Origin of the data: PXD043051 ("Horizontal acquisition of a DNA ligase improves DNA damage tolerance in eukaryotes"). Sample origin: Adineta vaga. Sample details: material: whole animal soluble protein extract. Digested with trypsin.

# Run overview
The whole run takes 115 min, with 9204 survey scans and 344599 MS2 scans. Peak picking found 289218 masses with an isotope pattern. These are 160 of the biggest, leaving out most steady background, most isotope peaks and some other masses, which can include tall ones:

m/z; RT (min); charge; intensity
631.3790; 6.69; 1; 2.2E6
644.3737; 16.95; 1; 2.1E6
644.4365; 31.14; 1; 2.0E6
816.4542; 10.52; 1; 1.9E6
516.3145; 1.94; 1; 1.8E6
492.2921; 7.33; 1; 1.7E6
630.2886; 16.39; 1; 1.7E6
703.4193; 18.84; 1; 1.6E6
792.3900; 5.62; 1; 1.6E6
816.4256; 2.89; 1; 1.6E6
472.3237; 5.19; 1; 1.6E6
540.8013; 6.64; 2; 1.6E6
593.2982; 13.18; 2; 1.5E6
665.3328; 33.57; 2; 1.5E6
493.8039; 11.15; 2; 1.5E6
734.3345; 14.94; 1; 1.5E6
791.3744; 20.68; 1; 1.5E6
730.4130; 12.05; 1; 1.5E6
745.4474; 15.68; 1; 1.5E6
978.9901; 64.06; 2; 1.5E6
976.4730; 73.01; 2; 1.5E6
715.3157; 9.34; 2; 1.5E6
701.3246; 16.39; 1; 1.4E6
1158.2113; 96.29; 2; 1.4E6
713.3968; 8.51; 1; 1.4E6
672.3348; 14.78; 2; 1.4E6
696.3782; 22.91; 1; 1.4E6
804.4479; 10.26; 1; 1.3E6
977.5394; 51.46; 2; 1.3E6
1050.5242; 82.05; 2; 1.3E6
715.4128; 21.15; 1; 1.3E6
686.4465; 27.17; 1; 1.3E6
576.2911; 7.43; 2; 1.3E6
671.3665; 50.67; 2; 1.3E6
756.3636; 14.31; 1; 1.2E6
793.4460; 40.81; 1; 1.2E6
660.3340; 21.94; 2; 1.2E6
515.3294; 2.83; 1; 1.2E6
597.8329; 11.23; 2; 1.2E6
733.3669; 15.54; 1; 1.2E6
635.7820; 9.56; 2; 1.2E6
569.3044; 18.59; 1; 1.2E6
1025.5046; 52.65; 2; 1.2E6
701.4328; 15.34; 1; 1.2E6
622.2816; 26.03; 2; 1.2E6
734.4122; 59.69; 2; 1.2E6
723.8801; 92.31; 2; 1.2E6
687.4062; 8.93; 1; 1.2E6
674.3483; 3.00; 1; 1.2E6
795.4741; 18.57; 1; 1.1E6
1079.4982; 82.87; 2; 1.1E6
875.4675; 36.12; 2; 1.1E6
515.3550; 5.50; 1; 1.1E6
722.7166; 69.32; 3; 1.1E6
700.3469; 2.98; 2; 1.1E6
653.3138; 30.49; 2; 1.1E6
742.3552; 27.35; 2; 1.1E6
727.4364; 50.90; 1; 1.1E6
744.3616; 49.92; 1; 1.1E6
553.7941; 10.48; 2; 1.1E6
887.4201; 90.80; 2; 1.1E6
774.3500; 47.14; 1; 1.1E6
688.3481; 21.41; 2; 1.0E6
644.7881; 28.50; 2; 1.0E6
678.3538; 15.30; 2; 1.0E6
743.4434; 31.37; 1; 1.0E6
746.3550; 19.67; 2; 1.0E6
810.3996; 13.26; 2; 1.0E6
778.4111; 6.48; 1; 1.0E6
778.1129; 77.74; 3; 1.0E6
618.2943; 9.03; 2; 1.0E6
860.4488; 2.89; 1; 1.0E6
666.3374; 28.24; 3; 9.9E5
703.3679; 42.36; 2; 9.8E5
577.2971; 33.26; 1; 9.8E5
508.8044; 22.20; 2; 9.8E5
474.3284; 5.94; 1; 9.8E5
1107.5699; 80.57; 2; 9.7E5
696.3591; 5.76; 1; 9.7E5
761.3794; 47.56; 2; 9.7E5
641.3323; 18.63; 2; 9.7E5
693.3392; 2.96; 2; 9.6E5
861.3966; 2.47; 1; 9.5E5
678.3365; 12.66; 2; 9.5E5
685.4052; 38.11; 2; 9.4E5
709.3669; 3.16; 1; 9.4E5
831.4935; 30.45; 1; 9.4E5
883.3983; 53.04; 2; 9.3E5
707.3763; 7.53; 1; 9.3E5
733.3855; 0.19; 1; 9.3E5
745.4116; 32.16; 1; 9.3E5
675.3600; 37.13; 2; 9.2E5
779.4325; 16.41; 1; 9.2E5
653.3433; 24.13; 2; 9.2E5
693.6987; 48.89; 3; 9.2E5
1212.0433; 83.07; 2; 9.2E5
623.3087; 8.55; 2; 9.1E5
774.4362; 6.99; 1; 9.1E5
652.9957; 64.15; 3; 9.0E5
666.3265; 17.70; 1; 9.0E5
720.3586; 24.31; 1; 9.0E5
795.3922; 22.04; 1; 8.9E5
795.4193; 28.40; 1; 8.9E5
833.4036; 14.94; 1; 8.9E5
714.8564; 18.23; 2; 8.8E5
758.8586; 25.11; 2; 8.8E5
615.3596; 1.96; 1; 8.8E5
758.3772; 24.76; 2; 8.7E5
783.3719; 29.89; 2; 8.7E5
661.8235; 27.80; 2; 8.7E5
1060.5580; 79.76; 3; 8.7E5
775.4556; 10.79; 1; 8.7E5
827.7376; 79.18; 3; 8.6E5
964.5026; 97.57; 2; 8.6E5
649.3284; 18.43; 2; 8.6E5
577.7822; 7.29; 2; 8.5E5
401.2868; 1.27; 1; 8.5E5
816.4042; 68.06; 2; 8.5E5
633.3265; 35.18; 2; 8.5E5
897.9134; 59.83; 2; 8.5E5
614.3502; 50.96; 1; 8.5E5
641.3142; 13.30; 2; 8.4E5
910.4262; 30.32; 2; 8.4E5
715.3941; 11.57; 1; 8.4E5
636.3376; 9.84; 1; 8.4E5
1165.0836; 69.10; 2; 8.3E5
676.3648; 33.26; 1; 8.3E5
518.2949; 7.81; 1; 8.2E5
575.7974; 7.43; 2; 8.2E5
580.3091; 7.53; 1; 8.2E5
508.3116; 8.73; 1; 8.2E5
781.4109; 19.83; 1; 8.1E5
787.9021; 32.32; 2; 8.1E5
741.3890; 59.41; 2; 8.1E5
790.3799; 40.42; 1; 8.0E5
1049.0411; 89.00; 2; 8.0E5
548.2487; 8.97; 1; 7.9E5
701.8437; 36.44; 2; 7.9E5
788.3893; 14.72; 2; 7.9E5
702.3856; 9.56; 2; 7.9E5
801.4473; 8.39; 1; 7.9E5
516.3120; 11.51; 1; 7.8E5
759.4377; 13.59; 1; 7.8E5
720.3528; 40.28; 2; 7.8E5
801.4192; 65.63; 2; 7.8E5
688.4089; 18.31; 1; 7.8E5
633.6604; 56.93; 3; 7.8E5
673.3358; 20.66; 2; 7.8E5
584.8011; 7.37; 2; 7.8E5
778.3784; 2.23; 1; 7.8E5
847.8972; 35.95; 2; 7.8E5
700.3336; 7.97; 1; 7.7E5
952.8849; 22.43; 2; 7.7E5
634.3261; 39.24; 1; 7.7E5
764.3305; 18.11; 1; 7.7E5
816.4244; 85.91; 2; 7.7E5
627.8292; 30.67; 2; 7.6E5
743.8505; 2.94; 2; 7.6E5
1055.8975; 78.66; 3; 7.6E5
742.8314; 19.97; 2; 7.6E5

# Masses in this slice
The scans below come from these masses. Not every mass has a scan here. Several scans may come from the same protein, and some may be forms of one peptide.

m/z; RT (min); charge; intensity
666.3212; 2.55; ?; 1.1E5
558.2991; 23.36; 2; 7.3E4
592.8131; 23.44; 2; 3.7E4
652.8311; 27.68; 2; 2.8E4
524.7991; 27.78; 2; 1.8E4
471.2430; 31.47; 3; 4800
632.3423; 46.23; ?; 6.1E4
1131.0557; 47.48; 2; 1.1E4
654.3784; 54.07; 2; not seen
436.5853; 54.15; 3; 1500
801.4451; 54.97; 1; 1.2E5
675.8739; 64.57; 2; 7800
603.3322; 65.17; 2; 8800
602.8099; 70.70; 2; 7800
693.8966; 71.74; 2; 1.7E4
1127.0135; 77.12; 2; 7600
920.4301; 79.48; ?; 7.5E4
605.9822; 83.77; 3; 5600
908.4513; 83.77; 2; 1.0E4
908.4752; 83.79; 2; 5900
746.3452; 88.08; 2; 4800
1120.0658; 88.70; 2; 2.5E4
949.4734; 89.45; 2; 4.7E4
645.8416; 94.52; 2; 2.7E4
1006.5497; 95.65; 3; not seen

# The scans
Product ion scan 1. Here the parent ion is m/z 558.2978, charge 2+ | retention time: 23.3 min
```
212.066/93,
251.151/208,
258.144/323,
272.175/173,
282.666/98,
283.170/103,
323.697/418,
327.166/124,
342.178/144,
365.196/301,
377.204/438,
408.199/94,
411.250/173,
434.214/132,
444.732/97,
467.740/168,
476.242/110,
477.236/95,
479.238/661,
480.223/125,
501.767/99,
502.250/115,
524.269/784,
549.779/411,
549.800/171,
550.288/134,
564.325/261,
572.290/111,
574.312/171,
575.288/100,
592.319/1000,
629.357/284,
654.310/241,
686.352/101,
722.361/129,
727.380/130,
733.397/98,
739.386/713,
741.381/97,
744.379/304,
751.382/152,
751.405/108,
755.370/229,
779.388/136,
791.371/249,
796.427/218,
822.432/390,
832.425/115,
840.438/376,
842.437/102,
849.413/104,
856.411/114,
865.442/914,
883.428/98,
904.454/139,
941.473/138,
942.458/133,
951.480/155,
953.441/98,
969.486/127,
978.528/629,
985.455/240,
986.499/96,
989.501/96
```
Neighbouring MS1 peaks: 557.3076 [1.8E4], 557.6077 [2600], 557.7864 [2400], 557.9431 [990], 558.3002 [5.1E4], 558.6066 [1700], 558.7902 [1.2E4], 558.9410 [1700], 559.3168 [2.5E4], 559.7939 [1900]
Interpreted peaks: 251.151 b2; 258.144 y2-H2O; 342.178 internal LNN; 365.196 b3; 377.204 y3; 476.242 b8-H2O^2; 479.238 b4; 524.269 y4; 549.779 p-NH3^2; 564.325 a5; 574.312 b5-H2O; 575.288 b5-NH3; 592.319 b5; 722.361 b6-NH3; 733.397 y6-H2O; 739.386 b6; 751.405 y6; 822.432 b7-H2O; 840.438 b7; 865.442 y7; 951.480 b8-H2O; 969.486 b8; 978.528 y8
Peptide: HLNNIFTEK (almost certain, 99%)
From: SRP54-type proteins GTP-binding domain-containing protein (EDS130_LOCUS34383, A0A814FK23, Adineta ricciae)

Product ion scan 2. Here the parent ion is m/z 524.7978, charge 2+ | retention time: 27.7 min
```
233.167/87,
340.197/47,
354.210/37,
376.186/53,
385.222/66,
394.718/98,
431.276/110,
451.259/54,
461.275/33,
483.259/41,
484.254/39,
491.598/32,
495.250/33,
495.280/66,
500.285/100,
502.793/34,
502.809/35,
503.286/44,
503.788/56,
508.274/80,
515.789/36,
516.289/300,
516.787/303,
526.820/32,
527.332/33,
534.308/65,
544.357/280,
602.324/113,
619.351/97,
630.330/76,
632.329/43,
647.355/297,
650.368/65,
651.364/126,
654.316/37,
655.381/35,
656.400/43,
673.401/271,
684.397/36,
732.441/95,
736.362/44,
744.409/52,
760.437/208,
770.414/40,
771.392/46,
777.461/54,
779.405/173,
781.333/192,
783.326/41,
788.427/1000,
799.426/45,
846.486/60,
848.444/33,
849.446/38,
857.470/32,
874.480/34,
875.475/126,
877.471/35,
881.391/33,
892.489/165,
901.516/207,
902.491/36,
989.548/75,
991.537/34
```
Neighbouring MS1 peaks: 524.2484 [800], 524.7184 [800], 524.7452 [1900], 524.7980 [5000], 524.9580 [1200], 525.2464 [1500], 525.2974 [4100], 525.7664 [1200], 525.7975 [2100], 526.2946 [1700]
Interpreted peaks: 233.167 a2; 376.186 b3; 394.718 y6^2; 431.276 y3; 451.259 y7^2; 515.789 p-H2O^2; 516.289 p-NH3^2; 516.787 p-NH3^2 M+1; 527.332 y4-NH3; 544.357 y4; 655.381 y5-H2O; 673.401 y5; 770.414 y6-H2O; 771.392 y6-NH3; 788.427 y6; 874.480 b7; 901.516 y7
Peptide: FLDEIQKR (highly likely, 95%)
From: SRP54-type proteins GTP-binding domain-containing protein (EDS130_LOCUS34383, A0A814FK23, Adineta ricciae)

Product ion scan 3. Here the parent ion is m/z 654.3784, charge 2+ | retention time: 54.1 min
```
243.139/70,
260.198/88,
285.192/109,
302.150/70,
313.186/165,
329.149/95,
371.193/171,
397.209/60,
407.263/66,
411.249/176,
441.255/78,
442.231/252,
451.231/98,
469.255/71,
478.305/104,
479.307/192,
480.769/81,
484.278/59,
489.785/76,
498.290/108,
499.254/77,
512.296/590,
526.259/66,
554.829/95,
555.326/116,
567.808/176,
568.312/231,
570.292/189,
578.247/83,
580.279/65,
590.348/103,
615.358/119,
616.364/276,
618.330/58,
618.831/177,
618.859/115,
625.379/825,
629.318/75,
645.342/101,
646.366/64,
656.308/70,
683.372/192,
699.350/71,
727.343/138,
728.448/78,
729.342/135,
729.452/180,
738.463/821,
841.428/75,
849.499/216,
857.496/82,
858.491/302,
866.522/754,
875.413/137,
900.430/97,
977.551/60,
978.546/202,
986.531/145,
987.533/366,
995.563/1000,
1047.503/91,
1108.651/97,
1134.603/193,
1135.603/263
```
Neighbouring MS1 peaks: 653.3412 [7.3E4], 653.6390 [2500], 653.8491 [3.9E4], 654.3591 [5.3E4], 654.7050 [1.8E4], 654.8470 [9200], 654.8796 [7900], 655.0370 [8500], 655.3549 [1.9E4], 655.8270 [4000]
Interpreted peaks: 285.192 a4; 313.186 b4; 371.193 internal IEQ; 411.249 y3; 442.231 b5; 484.278 internal IEQL; 498.290 y8^2; 512.296 y4; 554.829 y9^2; 555.326 y9^2 M+1; 570.292 b6; 590.348 y10^2; 618.859 y11^2; 625.379 y5; 683.372 b7; 738.463 y6; 849.499 y7-NH3; 866.522 y7; 977.551 y8-H2O; 978.546 y8-NH3; 995.563 y8; 1108.651 y9
Peptide: AGAIEQLLTHVR (almost certain, 99%)
From: SRP54-type proteins GTP-binding domain-containing protein (EDS130_LOCUS34383, A0A814FK23, Adineta ricciae)
Another precursor seems to contribute: ATFEELHAFIK (2+), giving 260.198 y2; 478.305 y4; 578.247 b5; 728.448 y6; 857.496 y7; 986.531 y8

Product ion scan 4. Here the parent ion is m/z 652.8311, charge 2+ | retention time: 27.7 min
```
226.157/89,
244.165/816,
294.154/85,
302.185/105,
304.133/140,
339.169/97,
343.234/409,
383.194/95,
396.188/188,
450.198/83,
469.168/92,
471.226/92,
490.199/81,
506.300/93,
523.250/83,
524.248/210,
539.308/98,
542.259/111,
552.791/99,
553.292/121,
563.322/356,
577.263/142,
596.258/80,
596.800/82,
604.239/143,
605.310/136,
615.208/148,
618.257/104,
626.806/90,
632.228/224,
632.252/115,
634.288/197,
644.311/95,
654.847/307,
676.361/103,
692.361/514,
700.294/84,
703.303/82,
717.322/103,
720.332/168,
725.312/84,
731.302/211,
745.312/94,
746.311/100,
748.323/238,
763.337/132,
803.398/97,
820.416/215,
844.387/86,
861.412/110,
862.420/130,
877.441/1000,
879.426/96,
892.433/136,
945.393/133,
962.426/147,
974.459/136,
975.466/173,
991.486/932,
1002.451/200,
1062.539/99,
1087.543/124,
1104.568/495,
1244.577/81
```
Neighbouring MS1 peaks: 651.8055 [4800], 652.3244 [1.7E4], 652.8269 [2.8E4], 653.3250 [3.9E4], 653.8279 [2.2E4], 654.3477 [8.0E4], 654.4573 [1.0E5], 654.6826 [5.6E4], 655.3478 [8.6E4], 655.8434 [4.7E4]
Interpreted peaks: 226.157 y2-H2O; 244.165 y2; 343.234 y3; 506.300 y4; 552.791 y10^2; 553.292 y10^2 M+1; 563.322 y5; 644.311 p-NH3^2; 692.361 y6; 725.312 b7-NH3; 803.398 y7-NH3; 820.416 y7; 877.441 y8; 945.393 b9-NH3; 962.426 b9; 974.459 y9-NH3; 991.486 y9; 1087.543 y10-NH3; 1104.568 y10
Peptide: AELNGQEGYVPK (more likely than not, 75%)

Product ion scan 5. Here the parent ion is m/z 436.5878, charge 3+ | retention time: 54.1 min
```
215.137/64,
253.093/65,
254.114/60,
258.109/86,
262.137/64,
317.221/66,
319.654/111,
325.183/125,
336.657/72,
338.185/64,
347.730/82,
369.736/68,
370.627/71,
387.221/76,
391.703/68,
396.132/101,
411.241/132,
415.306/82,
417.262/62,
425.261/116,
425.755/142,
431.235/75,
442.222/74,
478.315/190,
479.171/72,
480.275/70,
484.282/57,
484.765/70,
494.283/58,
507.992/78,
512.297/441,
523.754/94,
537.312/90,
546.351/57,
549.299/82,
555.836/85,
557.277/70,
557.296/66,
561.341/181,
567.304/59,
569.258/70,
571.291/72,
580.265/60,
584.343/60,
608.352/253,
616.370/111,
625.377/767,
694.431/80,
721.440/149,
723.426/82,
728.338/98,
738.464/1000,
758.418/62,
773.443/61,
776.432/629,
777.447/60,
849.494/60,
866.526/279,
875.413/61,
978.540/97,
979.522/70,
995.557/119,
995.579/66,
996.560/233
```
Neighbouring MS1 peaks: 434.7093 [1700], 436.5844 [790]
Same neutral mass as scan 3, in a different charge state and at about the same time. The peaks in common include that scan's b5, y3, y4, y5, y6, y7 and y8.
Interpreted peaks: 215.137 internal LT; 258.109 internal EQ; 338.185 internal THV; 369.736 y6^2; 411.241 y3; 442.222 b5; 494.283 y4-H2O; 512.297 y4; 608.352 y5-NH3; 625.377 y5; 721.440 y6-NH3; 738.464 y6; 849.494 y7-NH3; 866.526 y7; 978.540 y8-NH3; 995.557 y8
Peptide: AGAIEQLLTHVR (almost certain, 99%)
From: SRP54-type proteins GTP-binding domain-containing protein (EDS130_LOCUS34383, A0A814FK23, Adineta ricciae)

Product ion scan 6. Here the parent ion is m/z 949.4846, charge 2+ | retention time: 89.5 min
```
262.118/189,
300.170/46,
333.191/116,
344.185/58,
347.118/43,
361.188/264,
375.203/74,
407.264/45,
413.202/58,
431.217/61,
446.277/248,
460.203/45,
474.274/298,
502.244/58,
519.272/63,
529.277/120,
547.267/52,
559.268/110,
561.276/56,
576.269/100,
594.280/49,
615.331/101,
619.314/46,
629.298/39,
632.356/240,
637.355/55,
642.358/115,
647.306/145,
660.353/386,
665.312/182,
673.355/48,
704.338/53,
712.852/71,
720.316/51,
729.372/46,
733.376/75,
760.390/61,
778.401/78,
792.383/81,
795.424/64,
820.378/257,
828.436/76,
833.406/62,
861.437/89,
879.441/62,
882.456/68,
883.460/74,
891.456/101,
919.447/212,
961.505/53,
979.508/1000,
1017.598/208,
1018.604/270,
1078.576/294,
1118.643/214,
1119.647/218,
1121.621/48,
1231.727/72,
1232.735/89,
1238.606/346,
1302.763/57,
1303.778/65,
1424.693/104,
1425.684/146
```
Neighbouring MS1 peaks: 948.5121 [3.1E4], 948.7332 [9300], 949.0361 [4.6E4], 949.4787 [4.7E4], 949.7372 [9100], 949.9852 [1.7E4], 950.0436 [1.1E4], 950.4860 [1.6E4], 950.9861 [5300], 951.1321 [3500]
Interpreted peaks: 262.118 b3; 300.170 internal LW; 333.191 a4; 347.118 internal WC[Carbamidomethyl]; 361.188 b4; 407.264 y3; 446.277 a5; 460.203 internal LWC[Carbamidomethyl]; 474.274 b5; 559.268 internal VLWC[Carbamidomethyl]; 632.356 a6; 637.355 y5; 660.353 b6; 704.338 y12-NH3^2; 712.852 y12^2; 760.390 y13-H2O^2; 778.401 y7-NH3; 792.383 a7; 795.424 y7; 820.378 b7; 882.456 y8; 883.460 y15-H2O^2; 891.456 a8; 919.447 b8; 961.505 y9-H2O; 979.508 y9; 1078.576 y10; 1238.606 y11; 1424.693 y12
Peptide: GGFVLWC[Carbamidomethyl]VPSSATEFIK (almost certain, 99%)
From: SRP54-type proteins GTP-binding domain-containing protein (EDS130_LOCUS34383, A0A814FK23, Adineta ricciae)

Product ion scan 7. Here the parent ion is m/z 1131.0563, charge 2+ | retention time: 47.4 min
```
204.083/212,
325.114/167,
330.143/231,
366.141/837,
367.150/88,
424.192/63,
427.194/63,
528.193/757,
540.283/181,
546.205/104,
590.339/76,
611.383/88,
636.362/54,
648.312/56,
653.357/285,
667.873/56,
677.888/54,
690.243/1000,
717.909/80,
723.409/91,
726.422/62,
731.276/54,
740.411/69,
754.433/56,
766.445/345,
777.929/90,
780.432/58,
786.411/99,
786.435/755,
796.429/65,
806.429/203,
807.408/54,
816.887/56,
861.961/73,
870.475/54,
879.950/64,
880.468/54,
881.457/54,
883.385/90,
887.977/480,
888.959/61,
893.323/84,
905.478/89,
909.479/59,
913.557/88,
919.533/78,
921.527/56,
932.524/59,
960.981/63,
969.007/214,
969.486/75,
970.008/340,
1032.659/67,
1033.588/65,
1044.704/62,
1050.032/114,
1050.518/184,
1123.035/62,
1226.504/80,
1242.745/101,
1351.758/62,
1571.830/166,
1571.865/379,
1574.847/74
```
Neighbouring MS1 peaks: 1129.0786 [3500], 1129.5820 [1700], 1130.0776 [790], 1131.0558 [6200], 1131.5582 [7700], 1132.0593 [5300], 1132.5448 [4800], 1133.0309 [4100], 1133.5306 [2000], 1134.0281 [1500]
Interpreted peaks: 204.083 oxonium HexNAc; 330.143 b4; 366.141 oxonium HexHexNAc; 427.194 b5; 528.193 oxonium Hex2HexNAc; 540.283 b6; 653.357 b7; 766.445 b8; 786.435 Y1^2; 887.977 Y2^2; 969.007 Y3^2; 1050.032 Y4^2; 1571.865 Y1
Peptide: GASNPIIIN[Glycan:HexNAc2Hex3]ITQK (highly likely, 90%)
From: Peptidyl-prolyl cis-trans isomerase (EDS130_LOCUS16276, A0A815LL32, Adineta ricciae)

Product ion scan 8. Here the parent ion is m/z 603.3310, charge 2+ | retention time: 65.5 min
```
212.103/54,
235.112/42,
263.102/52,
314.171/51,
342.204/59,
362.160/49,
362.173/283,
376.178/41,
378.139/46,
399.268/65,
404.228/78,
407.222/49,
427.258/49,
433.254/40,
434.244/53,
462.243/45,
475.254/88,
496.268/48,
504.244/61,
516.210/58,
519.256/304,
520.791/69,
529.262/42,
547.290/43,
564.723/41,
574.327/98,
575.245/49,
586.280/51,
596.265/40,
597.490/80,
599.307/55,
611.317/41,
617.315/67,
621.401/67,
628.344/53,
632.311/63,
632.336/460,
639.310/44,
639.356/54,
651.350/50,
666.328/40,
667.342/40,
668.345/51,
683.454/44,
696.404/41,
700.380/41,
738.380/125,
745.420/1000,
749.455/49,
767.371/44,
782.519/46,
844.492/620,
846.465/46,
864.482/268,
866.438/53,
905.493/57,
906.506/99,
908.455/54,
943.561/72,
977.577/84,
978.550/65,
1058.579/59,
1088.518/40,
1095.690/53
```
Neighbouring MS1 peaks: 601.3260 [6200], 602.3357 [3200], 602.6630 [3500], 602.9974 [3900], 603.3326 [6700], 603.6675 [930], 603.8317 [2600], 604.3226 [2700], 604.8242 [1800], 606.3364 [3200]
Interpreted peaks: 235.112 a2; 263.102 b2; 314.171 internal DVV; 342.204 internal LID; 362.173 b3; 404.228 y4; 427.258 internal DVVL; 519.256 y5; 520.791 y10-H2O^2; 574.327 b5; 632.336 y6; 745.420 y7; 844.492 y8; 943.561 y9; 1058.579 y10
Peptide: FDVVLIDTAGR (almost certain, 99%)
From: SRP54-type proteins GTP-binding domain-containing protein (EDS130_LOCUS34383, A0A814FK23, Adineta ricciae)

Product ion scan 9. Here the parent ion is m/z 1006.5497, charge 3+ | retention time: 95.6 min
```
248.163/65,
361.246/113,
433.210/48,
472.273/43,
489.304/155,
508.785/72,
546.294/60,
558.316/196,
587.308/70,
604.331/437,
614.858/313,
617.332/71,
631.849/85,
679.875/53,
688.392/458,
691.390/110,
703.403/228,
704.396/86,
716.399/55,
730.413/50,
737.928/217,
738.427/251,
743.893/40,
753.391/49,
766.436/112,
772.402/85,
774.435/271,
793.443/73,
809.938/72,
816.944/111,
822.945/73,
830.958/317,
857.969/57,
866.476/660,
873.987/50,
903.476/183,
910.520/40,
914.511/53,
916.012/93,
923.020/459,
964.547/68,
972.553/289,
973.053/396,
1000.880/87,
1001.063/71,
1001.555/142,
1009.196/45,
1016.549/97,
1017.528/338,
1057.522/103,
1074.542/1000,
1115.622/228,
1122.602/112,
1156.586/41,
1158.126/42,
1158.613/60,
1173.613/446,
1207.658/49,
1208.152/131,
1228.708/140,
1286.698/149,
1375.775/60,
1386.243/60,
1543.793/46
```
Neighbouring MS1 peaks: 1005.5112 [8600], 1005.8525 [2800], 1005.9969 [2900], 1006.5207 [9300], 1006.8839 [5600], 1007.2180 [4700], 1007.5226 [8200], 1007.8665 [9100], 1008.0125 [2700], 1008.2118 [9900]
Interpreted peaks: 248.163 y2; 361.246 y3; 433.210 internal FVGE; 472.273 y4-NH3; 489.304 y4; 508.785 b9^2; 558.316 b10^2; 587.308 y11^2; 604.331 y5; 614.858 b11^2; 679.875 b12-NH3^2; 688.392 b12^2; 691.390 b6; 703.403 y6; 737.928 b13^2; 738.427 b13^2 M+1; 743.893 y14^2; 766.436 b14^2; 772.402 y15^2; 774.435 y7; 830.958 b15^2; 857.969 b16-NH3^2; 866.476 b16^2; 903.476 b8; 914.511 b17-NH3^2; 923.020 b17^2; 972.553 b18^2; 973.053 b18^2 M+1; 1000.880 p-NH3^3; 1001.063 b19^2; 1001.555 y19^2; 1016.549 b9; 1017.528 y9; 1057.522 y10-NH3; 1074.542 y10; 1115.622 b10; 1122.602 b21^2; 1156.586 y11-NH3; 1158.126 b22^2; 1173.613 y11; 1207.658 b23^2; 1208.152 b23^2 M+1; 1228.708 b11; 1286.698 y12; 1375.775 b12; 1543.793 y15
Peptide: LIHVNNPDLVLFVGEALVGNEAVDQITK (almost certain, 99%)
From: a variant or close relative of SRP54-type proteins GTP-binding domain-containing protein (EDS130_LOCUS34383, A0A814FK23, Adineta ricciae)

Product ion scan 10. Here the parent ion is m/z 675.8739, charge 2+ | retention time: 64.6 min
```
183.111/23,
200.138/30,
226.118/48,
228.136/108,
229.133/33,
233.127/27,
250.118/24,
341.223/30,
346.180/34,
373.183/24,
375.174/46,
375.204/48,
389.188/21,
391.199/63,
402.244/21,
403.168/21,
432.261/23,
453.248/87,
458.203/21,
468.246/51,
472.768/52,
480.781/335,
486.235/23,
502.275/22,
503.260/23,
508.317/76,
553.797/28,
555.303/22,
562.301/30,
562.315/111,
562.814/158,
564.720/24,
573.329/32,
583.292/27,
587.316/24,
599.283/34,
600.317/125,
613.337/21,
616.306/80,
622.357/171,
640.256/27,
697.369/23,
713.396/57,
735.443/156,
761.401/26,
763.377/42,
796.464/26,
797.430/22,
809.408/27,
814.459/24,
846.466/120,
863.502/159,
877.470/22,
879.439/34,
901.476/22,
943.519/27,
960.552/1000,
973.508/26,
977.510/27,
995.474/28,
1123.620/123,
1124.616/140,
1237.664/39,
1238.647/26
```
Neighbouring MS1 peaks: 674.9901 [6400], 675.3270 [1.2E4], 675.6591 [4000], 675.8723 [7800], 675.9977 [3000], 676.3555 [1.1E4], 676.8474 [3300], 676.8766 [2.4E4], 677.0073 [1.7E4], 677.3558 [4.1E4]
Interpreted peaks: 200.138 a2; 226.118 internal PQ; 228.136 b2; 375.204 internal INF; 391.199 b3; 453.248 internal PQIN; 480.781 y8^2; 503.260 internal QINF; 508.317 y4; 553.797 y9-NH3^2; 562.315 y9^2; 599.283 b5-NH3; 600.317 internal PQINF; 616.306 b5; 622.357 y5; 713.396 internal PQINFI; 735.443 y6; 863.502 y7; 960.552 y8; 1123.620 y9; 1124.616 y9 M+1; 1237.664 y10
Peptide: LNYPQINFITK (almost certain, 99%)
From: Peptidyl-prolyl cis-trans isomerase (EDS130_LOCUS16276, A0A815LL32, Adineta ricciae)

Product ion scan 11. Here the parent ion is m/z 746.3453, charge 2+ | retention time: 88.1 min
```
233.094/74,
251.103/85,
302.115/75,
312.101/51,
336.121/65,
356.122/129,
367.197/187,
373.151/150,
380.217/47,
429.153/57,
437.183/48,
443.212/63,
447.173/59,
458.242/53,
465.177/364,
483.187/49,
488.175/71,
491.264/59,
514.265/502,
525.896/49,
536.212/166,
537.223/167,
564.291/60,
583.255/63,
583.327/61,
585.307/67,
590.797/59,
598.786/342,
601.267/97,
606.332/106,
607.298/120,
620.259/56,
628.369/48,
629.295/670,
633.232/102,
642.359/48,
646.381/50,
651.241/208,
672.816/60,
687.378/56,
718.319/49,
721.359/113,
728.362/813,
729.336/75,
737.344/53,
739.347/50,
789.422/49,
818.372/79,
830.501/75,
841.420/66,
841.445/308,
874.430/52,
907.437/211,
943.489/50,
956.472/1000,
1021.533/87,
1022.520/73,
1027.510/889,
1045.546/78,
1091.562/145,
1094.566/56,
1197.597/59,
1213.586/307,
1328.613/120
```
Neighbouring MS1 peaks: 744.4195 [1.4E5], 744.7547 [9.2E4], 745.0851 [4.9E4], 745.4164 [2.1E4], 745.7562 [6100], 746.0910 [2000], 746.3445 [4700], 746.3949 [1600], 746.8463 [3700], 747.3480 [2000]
Interpreted peaks: 251.103 a2; 302.115 internal DW; 367.197 y3; 373.151 internal DWA; 437.183 a3; 443.212 internal DLVD; 465.177 b3; 483.187 internal DFGY; 488.175 internal DWAD; 514.265 y4; 536.212 b4; 598.786 y10-NH3^2; 607.298 y10^2; 629.295 y5; 633.232 b5-H2O; 651.241 b5; 728.362 y6; 737.344 p-H2O^2; 841.445 y7; 956.472 y8; 1027.510 y9; 1213.586 y10; 1328.613 y11
Peptide: YDWADLVDFGYK (almost certain, 99%)
From: Uncharacterized protein (XAT740_LOCUS43735, A0A815XVV9, Adineta ricciae)

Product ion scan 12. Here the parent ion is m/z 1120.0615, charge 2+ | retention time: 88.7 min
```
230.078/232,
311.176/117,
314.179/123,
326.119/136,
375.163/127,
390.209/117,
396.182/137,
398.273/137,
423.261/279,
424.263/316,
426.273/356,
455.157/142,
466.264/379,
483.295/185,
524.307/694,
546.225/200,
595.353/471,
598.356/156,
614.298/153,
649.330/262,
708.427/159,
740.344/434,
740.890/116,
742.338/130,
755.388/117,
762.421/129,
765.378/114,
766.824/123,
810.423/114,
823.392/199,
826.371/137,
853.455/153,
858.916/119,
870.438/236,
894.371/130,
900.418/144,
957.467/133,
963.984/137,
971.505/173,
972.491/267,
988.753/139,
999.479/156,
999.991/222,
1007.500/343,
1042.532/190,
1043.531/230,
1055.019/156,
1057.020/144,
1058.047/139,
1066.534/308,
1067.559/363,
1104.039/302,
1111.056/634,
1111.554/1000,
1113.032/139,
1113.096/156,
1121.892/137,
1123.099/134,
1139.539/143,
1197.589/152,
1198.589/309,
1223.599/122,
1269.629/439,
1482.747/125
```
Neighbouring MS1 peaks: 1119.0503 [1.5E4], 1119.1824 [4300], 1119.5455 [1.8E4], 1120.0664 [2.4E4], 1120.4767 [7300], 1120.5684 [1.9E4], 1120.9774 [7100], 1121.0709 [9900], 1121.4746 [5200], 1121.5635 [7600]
Interpreted peaks: 230.078 internal ND; 423.261 y3; 426.273 b4; 466.264 b5-NH3; 483.295 b5; 524.307 y4; 595.353 y5; 708.427 y6; 740.344 b7-NH3; 870.438 b8; 963.984 y17^2; 971.505 b9; 999.479 y18^2; 1042.532 b10; 1043.531 b10 M+1; 1066.534 y9; 1111.056 p-H2O^2; 1111.554 p-NH3^2; 1197.589 y10; 1269.629 b12-H2O; 1482.747 y13
Peptide: QLALGNC[Carbamidomethyl]LTAMNDELATLYK (almost certain, 99%)
From: Uncharacterized protein (EDS130_LOCUS22280, A0A814XNS6, Adineta ricciae)

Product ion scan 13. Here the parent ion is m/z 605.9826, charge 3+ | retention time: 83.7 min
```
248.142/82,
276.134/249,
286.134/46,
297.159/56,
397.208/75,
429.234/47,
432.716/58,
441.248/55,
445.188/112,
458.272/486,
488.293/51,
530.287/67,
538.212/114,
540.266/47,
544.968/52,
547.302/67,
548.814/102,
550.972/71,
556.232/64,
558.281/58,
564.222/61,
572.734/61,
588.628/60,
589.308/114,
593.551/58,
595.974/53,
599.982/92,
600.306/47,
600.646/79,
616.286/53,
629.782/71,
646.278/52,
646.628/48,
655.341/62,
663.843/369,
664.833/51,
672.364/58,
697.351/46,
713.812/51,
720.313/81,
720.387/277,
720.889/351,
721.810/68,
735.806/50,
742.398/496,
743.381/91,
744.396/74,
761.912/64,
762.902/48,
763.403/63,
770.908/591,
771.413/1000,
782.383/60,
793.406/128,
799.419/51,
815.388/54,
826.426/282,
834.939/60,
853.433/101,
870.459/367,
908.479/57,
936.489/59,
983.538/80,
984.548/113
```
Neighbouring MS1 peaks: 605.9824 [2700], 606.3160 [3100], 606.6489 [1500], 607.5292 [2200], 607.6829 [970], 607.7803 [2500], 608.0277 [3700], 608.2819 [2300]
Interpreted peaks: 248.142 a2; 276.134 b2; 441.248 y4-NH3; 458.272 y4; 548.814 y9^2; 599.982 p-H2O^3; 600.306 p-NH3^3; 663.843 y11^2; 720.313 b6; 720.387 y12^2; 720.889 y12^2 M+1; 742.398 y6; 761.912 y13-H2O^2; 770.908 y13^2; 771.413 y13^2 M+1; 815.388 b7-H2O; 826.426 y14-NH3^2; 834.939 y14^2; 853.433 y7-NH3; 870.459 y7; 983.538 y8
Peptide: FQTLDDLLQHFPSVR (almost certain, 99%)
From: Ubiquitin-like protease family profile domain-containing protein (XAT740_LOCUS36072, A0A815NM88, Adineta ricciae)

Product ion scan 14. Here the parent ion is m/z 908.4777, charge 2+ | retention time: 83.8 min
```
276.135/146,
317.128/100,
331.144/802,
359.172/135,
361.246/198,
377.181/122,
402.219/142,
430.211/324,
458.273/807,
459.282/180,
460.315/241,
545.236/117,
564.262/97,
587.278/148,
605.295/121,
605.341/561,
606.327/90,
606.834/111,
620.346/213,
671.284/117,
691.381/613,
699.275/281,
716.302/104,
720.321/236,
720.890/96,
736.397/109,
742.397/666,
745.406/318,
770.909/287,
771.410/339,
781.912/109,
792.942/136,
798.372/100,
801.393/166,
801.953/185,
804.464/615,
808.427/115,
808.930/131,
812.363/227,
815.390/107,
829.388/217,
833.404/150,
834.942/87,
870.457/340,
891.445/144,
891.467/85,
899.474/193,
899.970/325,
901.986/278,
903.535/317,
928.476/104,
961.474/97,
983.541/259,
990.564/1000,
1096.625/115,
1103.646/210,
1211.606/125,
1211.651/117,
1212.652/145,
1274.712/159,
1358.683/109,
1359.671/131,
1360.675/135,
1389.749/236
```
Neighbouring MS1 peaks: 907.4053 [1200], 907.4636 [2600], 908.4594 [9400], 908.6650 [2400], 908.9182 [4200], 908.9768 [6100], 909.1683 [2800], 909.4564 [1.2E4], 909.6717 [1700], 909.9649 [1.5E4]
The same neutral mass as scan 13, in a different charge state and at about the same time. Shared peaks include scan 13's b2, b6, y4, y6, y7, y8, y13^2 and y14^2.
Interpreted peaks: 276.135 b2; 359.172 b3-H2O; 377.181 b3; 458.273 y4; 587.278 b5-H2O; 605.295 b5; 605.341 y5; 606.327 y10^2; 606.834 y10^2 M+1; 720.321 b6; 742.397 y6; 770.909 y13^2; 771.410 y13^2 M+1; 815.390 b7-H2O; 833.404 b7; 834.942 y14^2; 870.457 y7; 899.474 p-H2O^2; 899.970 p-NH3^2; 928.476 b8-H2O; 983.541 y8; 1096.625 y9; 1211.606 b10; 1211.651 y10; 1212.652 y10 M+1; 1358.683 b11
Peptide: FQTLDDLLQHFPSVR (almost certain, 99%)
From: Ubiquitin-like protease family profile domain-containing protein (XAT740_LOCUS36072, A0A815NM88, Adineta ricciae)

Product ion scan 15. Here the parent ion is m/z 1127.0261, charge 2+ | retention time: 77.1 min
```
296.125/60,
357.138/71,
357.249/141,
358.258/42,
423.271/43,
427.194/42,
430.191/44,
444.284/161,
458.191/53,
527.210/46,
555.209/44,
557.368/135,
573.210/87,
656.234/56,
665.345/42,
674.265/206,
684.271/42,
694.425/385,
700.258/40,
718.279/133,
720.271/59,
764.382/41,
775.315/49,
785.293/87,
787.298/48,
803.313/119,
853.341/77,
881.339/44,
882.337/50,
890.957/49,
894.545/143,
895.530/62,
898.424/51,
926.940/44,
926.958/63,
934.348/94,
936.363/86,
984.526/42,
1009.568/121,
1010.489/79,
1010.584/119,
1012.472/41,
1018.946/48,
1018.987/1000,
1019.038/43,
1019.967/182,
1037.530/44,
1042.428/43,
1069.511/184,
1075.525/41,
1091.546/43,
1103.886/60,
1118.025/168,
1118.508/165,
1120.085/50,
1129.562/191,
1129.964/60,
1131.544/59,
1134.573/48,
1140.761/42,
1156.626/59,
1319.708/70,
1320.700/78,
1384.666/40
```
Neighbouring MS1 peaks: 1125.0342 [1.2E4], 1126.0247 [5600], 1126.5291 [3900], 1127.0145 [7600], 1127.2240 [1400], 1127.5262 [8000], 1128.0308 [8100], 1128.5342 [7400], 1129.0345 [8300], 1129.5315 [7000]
Interpreted peaks: none
Peptide: no peptide assigned

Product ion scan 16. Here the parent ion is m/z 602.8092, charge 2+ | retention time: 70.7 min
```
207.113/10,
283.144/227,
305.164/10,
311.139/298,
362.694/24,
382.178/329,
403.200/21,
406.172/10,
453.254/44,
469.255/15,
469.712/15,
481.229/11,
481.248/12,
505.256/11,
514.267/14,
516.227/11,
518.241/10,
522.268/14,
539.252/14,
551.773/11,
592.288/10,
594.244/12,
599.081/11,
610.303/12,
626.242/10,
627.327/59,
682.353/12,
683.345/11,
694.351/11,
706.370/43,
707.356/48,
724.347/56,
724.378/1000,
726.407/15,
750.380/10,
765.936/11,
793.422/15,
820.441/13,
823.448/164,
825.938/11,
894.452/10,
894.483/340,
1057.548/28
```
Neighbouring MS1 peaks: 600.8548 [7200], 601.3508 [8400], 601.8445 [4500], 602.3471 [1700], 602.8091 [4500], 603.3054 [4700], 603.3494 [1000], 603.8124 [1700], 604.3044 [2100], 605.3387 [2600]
Interpreted peaks: 283.144 a2; 305.164 y2-NH3; 311.139 b2; 362.694 y6^2; 382.178 b3; 403.200 internal PSAF; 453.254 a4; 469.255 y3; 481.248 b4; 610.303 y5-NH3; 627.327 y5; 706.370 y6-H2O; 707.356 y6-NH3; 724.378 y6; 823.448 y7; 894.483 y8; 1057.548 y9
Peptide: FYAVPSAFFR (almost certain, 99%)
From: Peptidyl-prolyl cis-trans isomerase (EDS130_LOCUS16276, A0A815LL32, Adineta ricciae)

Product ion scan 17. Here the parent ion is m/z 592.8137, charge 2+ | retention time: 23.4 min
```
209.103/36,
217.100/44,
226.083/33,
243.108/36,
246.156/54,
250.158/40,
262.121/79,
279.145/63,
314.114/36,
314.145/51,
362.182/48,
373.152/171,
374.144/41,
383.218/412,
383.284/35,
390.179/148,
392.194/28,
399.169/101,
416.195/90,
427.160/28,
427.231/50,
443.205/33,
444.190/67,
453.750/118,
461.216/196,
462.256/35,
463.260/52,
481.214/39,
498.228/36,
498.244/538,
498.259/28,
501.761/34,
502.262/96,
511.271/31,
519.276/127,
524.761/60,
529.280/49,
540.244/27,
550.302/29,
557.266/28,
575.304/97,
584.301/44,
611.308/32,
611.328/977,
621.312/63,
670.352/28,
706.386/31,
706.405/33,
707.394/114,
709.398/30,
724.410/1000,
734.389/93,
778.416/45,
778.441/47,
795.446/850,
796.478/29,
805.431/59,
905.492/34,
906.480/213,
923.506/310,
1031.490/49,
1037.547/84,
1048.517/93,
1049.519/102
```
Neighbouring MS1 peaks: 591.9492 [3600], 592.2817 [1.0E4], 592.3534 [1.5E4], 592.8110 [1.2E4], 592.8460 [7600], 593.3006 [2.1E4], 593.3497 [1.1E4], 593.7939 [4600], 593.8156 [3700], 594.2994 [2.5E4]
Interpreted peaks: 209.103 internal HA; 243.108 internal NQ; 246.156 y2; 262.121 b2; 314.145 internal NQA; 362.182 a3; 373.152 b3-NH3; 383.218 y3; 390.179 b3; 427.231 internal NQAL; 443.205 b4-H2O; 444.190 b4-NH3; 453.750 y8-NH3^2; 461.216 b4; 462.256 y8^2; 481.214 y4-NH3; 498.244 y4; 519.276 y9^2; 557.266 b5-NH3; 584.301 p-NH3^2; 611.328 y5; 670.352 b6-NH3; 706.405 y6-H2O; 707.394 y6-NH3; 724.410 y6; 778.416 y7-NH3; 795.446 y7; 905.492 y8-H2O; 906.480 y8-NH3; 923.506 y8; 1037.547 y9
Peptide: FNQALIDHAR (almost certain, 99%)
From: a variant or close relative of SRP54-type proteins GTP-binding domain-containing protein (EDS130_LOCUS34383, A0A814FK23, Adineta ricciae)

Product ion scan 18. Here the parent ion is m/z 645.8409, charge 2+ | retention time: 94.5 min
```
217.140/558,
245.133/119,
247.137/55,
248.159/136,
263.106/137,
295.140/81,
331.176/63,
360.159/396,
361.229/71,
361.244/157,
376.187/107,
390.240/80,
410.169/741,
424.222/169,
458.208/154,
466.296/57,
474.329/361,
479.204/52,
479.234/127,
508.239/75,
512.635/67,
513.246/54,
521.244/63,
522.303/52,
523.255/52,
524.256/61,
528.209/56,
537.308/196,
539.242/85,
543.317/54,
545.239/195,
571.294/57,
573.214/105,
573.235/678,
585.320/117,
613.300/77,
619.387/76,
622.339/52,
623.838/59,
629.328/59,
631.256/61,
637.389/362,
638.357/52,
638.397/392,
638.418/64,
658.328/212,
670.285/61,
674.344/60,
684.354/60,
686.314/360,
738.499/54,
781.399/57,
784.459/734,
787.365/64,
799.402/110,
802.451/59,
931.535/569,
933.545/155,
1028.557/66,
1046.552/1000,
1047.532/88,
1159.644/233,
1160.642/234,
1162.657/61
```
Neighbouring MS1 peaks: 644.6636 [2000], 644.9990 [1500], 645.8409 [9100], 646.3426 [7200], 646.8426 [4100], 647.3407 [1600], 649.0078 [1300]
Interpreted peaks: 217.140 a2; 245.133 b2; 248.159 y2; 360.159 b3; 361.244 y3; 376.187 internal LDF; 390.240 internal YIL; 410.169 internal DFF; 424.222 internal FYI; 458.208 internal FFY; 474.329 y4; 523.255 internal LDFF; 537.308 internal FYIL; 571.294 internal FFYI; 573.235 internal DFFY; 619.387 y5-H2O; 637.389 y5; 784.459 y6; 931.535 y7; 1028.557 y8-H2O; 1046.552 y8; 1159.644 y9; 1160.642 y9 M+1
Peptide: MLDFFYILTK (almost certain, 99%)
From: SRP54-type proteins GTP-binding domain-containing protein (EDS130_LOCUS34383, A0A814FK23, Adineta ricciae)

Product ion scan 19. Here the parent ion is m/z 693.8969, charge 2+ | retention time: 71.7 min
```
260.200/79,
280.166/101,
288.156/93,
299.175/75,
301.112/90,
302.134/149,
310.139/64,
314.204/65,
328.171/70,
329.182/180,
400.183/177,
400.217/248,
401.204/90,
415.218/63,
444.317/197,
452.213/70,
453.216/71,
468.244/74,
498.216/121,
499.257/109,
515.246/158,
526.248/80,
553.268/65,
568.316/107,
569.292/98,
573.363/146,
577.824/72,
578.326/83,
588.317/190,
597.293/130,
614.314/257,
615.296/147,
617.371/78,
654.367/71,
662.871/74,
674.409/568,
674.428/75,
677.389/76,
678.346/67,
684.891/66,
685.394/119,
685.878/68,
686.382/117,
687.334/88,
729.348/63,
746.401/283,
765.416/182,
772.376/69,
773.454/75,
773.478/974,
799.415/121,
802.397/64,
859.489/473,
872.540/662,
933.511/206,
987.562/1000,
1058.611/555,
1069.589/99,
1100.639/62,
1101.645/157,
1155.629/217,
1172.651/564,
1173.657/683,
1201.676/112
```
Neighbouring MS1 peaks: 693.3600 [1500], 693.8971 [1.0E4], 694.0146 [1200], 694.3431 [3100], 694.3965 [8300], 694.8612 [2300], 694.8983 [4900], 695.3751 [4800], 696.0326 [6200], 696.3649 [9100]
Interpreted peaks: 260.200 y2; 301.112 internal NAD; 302.134 internal TEA; 329.182 b3; 400.183 internal NADV; 400.217 b4; 401.204 internal VTEA; 415.218 internal DVVT; 444.317 y4; 498.216 b5-NH3; 515.246 b5; 573.363 y5; 577.824 y11-H2O^2; 578.326 y11-H2O^2 M+1; 597.293 b6-NH3; 614.314 b6; 674.409 y6; 684.891 p-H2O^2; 773.478 y7; 872.540 y8; 987.562 y9; 1058.611 y10; 1155.629 y11-NH3; 1172.651 y11; 1173.657 y11 M+1
Peptide: TINADVVTEALLK (almost certain, 99%)
From: SRP54-type proteins GTP-binding domain-containing protein (EDS130_LOCUS34383, A0A814FK23, Adineta ricciae)

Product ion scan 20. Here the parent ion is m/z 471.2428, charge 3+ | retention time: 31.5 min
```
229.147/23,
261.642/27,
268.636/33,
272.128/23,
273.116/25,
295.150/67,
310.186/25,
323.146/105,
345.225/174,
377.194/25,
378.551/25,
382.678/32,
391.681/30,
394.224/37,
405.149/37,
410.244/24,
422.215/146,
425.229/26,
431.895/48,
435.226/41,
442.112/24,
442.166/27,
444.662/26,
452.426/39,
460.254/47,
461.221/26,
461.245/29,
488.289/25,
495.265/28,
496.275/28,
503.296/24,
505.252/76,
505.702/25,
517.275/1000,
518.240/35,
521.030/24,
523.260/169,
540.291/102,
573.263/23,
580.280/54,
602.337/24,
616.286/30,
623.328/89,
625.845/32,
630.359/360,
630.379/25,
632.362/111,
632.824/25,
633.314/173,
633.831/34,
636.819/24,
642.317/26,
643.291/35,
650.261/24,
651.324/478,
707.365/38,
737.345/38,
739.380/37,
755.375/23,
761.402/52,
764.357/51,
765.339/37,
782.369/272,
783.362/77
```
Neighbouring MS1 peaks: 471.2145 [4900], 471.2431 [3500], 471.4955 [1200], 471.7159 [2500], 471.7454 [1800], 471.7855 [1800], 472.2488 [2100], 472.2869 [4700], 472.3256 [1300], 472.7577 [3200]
Interpreted peaks: 495.265 a4; 505.252 b4-H2O; 517.275 y5; 523.260 b4; 630.359 y6; 632.824 y11^2; 633.314 b5-H2O; 651.324 b5; 761.402 y7; 764.357 b6-H2O; 765.339 b6-NH3; 782.369 b6
Peptide: FLDFQMIPSTGR (more likely than not, 75%)
From: Countin-like protein (IZO911_LOCUS19987, A0A819KZ89, Adineta steineri), if the peptide is right

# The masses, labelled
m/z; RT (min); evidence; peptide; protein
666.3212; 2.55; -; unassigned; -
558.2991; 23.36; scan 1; HLNNIFTEK; SRP54-type proteins GTP-binding domain-containing protein (A0A814FK23)
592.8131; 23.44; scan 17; FNQALIDHAR; a variant or close relative of SRP54-type proteins GTP-binding domain-containing protein (A0A814FK23)
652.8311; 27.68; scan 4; AELNGQEGYVPK (uncertain); -
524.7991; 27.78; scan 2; FLDEIQKR; SRP54-type proteins GTP-binding domain-containing protein (A0A814FK23)
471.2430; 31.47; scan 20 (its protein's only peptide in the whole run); FLDFQMIPSTGR (uncertain); Countin-like protein (A0A819KZ89), if the peptide is right (rests on one peptide)
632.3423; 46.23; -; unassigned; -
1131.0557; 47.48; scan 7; GASNPIIIN[Glycan:HexNAc2Hex3]ITQK; Peptidyl-prolyl cis-trans isomerase (A0A815LL32)
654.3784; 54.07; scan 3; AGAIEQLLTHVR; SRP54-type proteins GTP-binding domain-containing protein (A0A814FK23)
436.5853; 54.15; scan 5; AGAIEQLLTHVR; SRP54-type proteins GTP-binding domain-containing protein (A0A814FK23)
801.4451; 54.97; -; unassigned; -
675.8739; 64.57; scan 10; LNYPQINFITK; Peptidyl-prolyl cis-trans isomerase (A0A815LL32)
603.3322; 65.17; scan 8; FDVVLIDTAGR; SRP54-type proteins GTP-binding domain-containing protein (A0A814FK23)
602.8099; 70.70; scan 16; FYAVPSAFFR; Peptidyl-prolyl cis-trans isomerase (A0A815LL32)
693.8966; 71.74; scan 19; TINADVVTEALLK; SRP54-type proteins GTP-binding domain-containing protein (A0A814FK23)
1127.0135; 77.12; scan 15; unassigned; -
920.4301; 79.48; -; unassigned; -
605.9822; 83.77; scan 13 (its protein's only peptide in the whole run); FQTLDDLLQHFPSVR; Ubiquitin-like protease family profile domain-containing protein (A0A815NM88) (rests on one peptide)
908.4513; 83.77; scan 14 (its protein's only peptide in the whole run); FQTLDDLLQHFPSVR; Ubiquitin-like protease family profile domain-containing protein (A0A815NM88) (rests on one peptide)
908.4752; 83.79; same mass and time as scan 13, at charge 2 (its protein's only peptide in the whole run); FQTLDDLLQHFPSVR; Ubiquitin-like protease family profile domain-containing protein (A0A815NM88) (rests on one peptide)
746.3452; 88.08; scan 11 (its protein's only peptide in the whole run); YDWADLVDFGYK; Uncharacterized protein (A0A815XVV9) (rests on one peptide)
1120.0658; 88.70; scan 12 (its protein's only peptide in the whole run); QLALGNC[Carbamidomethyl]LTAMNDELATLYK; Uncharacterized protein (A0A814XNS6) (rests on one peptide)
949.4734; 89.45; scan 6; GGFVLWC[Carbamidomethyl]VPSSATEFIK; SRP54-type proteins GTP-binding domain-containing protein (A0A814FK23)
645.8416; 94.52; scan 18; MLDFFYILTK; SRP54-type proteins GTP-binding domain-containing protein (A0A814FK23)
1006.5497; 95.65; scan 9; LIHVNNPDLVLFVGEALVGNEAVDQITK; a variant or close relative of SRP54-type proteins GTP-binding domain-containing protein (A0A814FK23)

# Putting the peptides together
- Scans 1, 2, 3, 5, 6, 8, 9, 17, 18 and 19: 9 peptides of SRP54-type proteins GTP-binding domain-containing protein (EDS130_LOCUS34383, A0A814FK23, Adineta ricciae) or of its close relatives.
- Scans 7, 10 and 16: 3 peptides of Peptidyl-prolyl cis-trans isomerase (EDS130_LOCUS16276, A0A815LL32, Adineta ricciae). These scans cover residues 38-50, 67-76 and 186-196 of its 210 residues.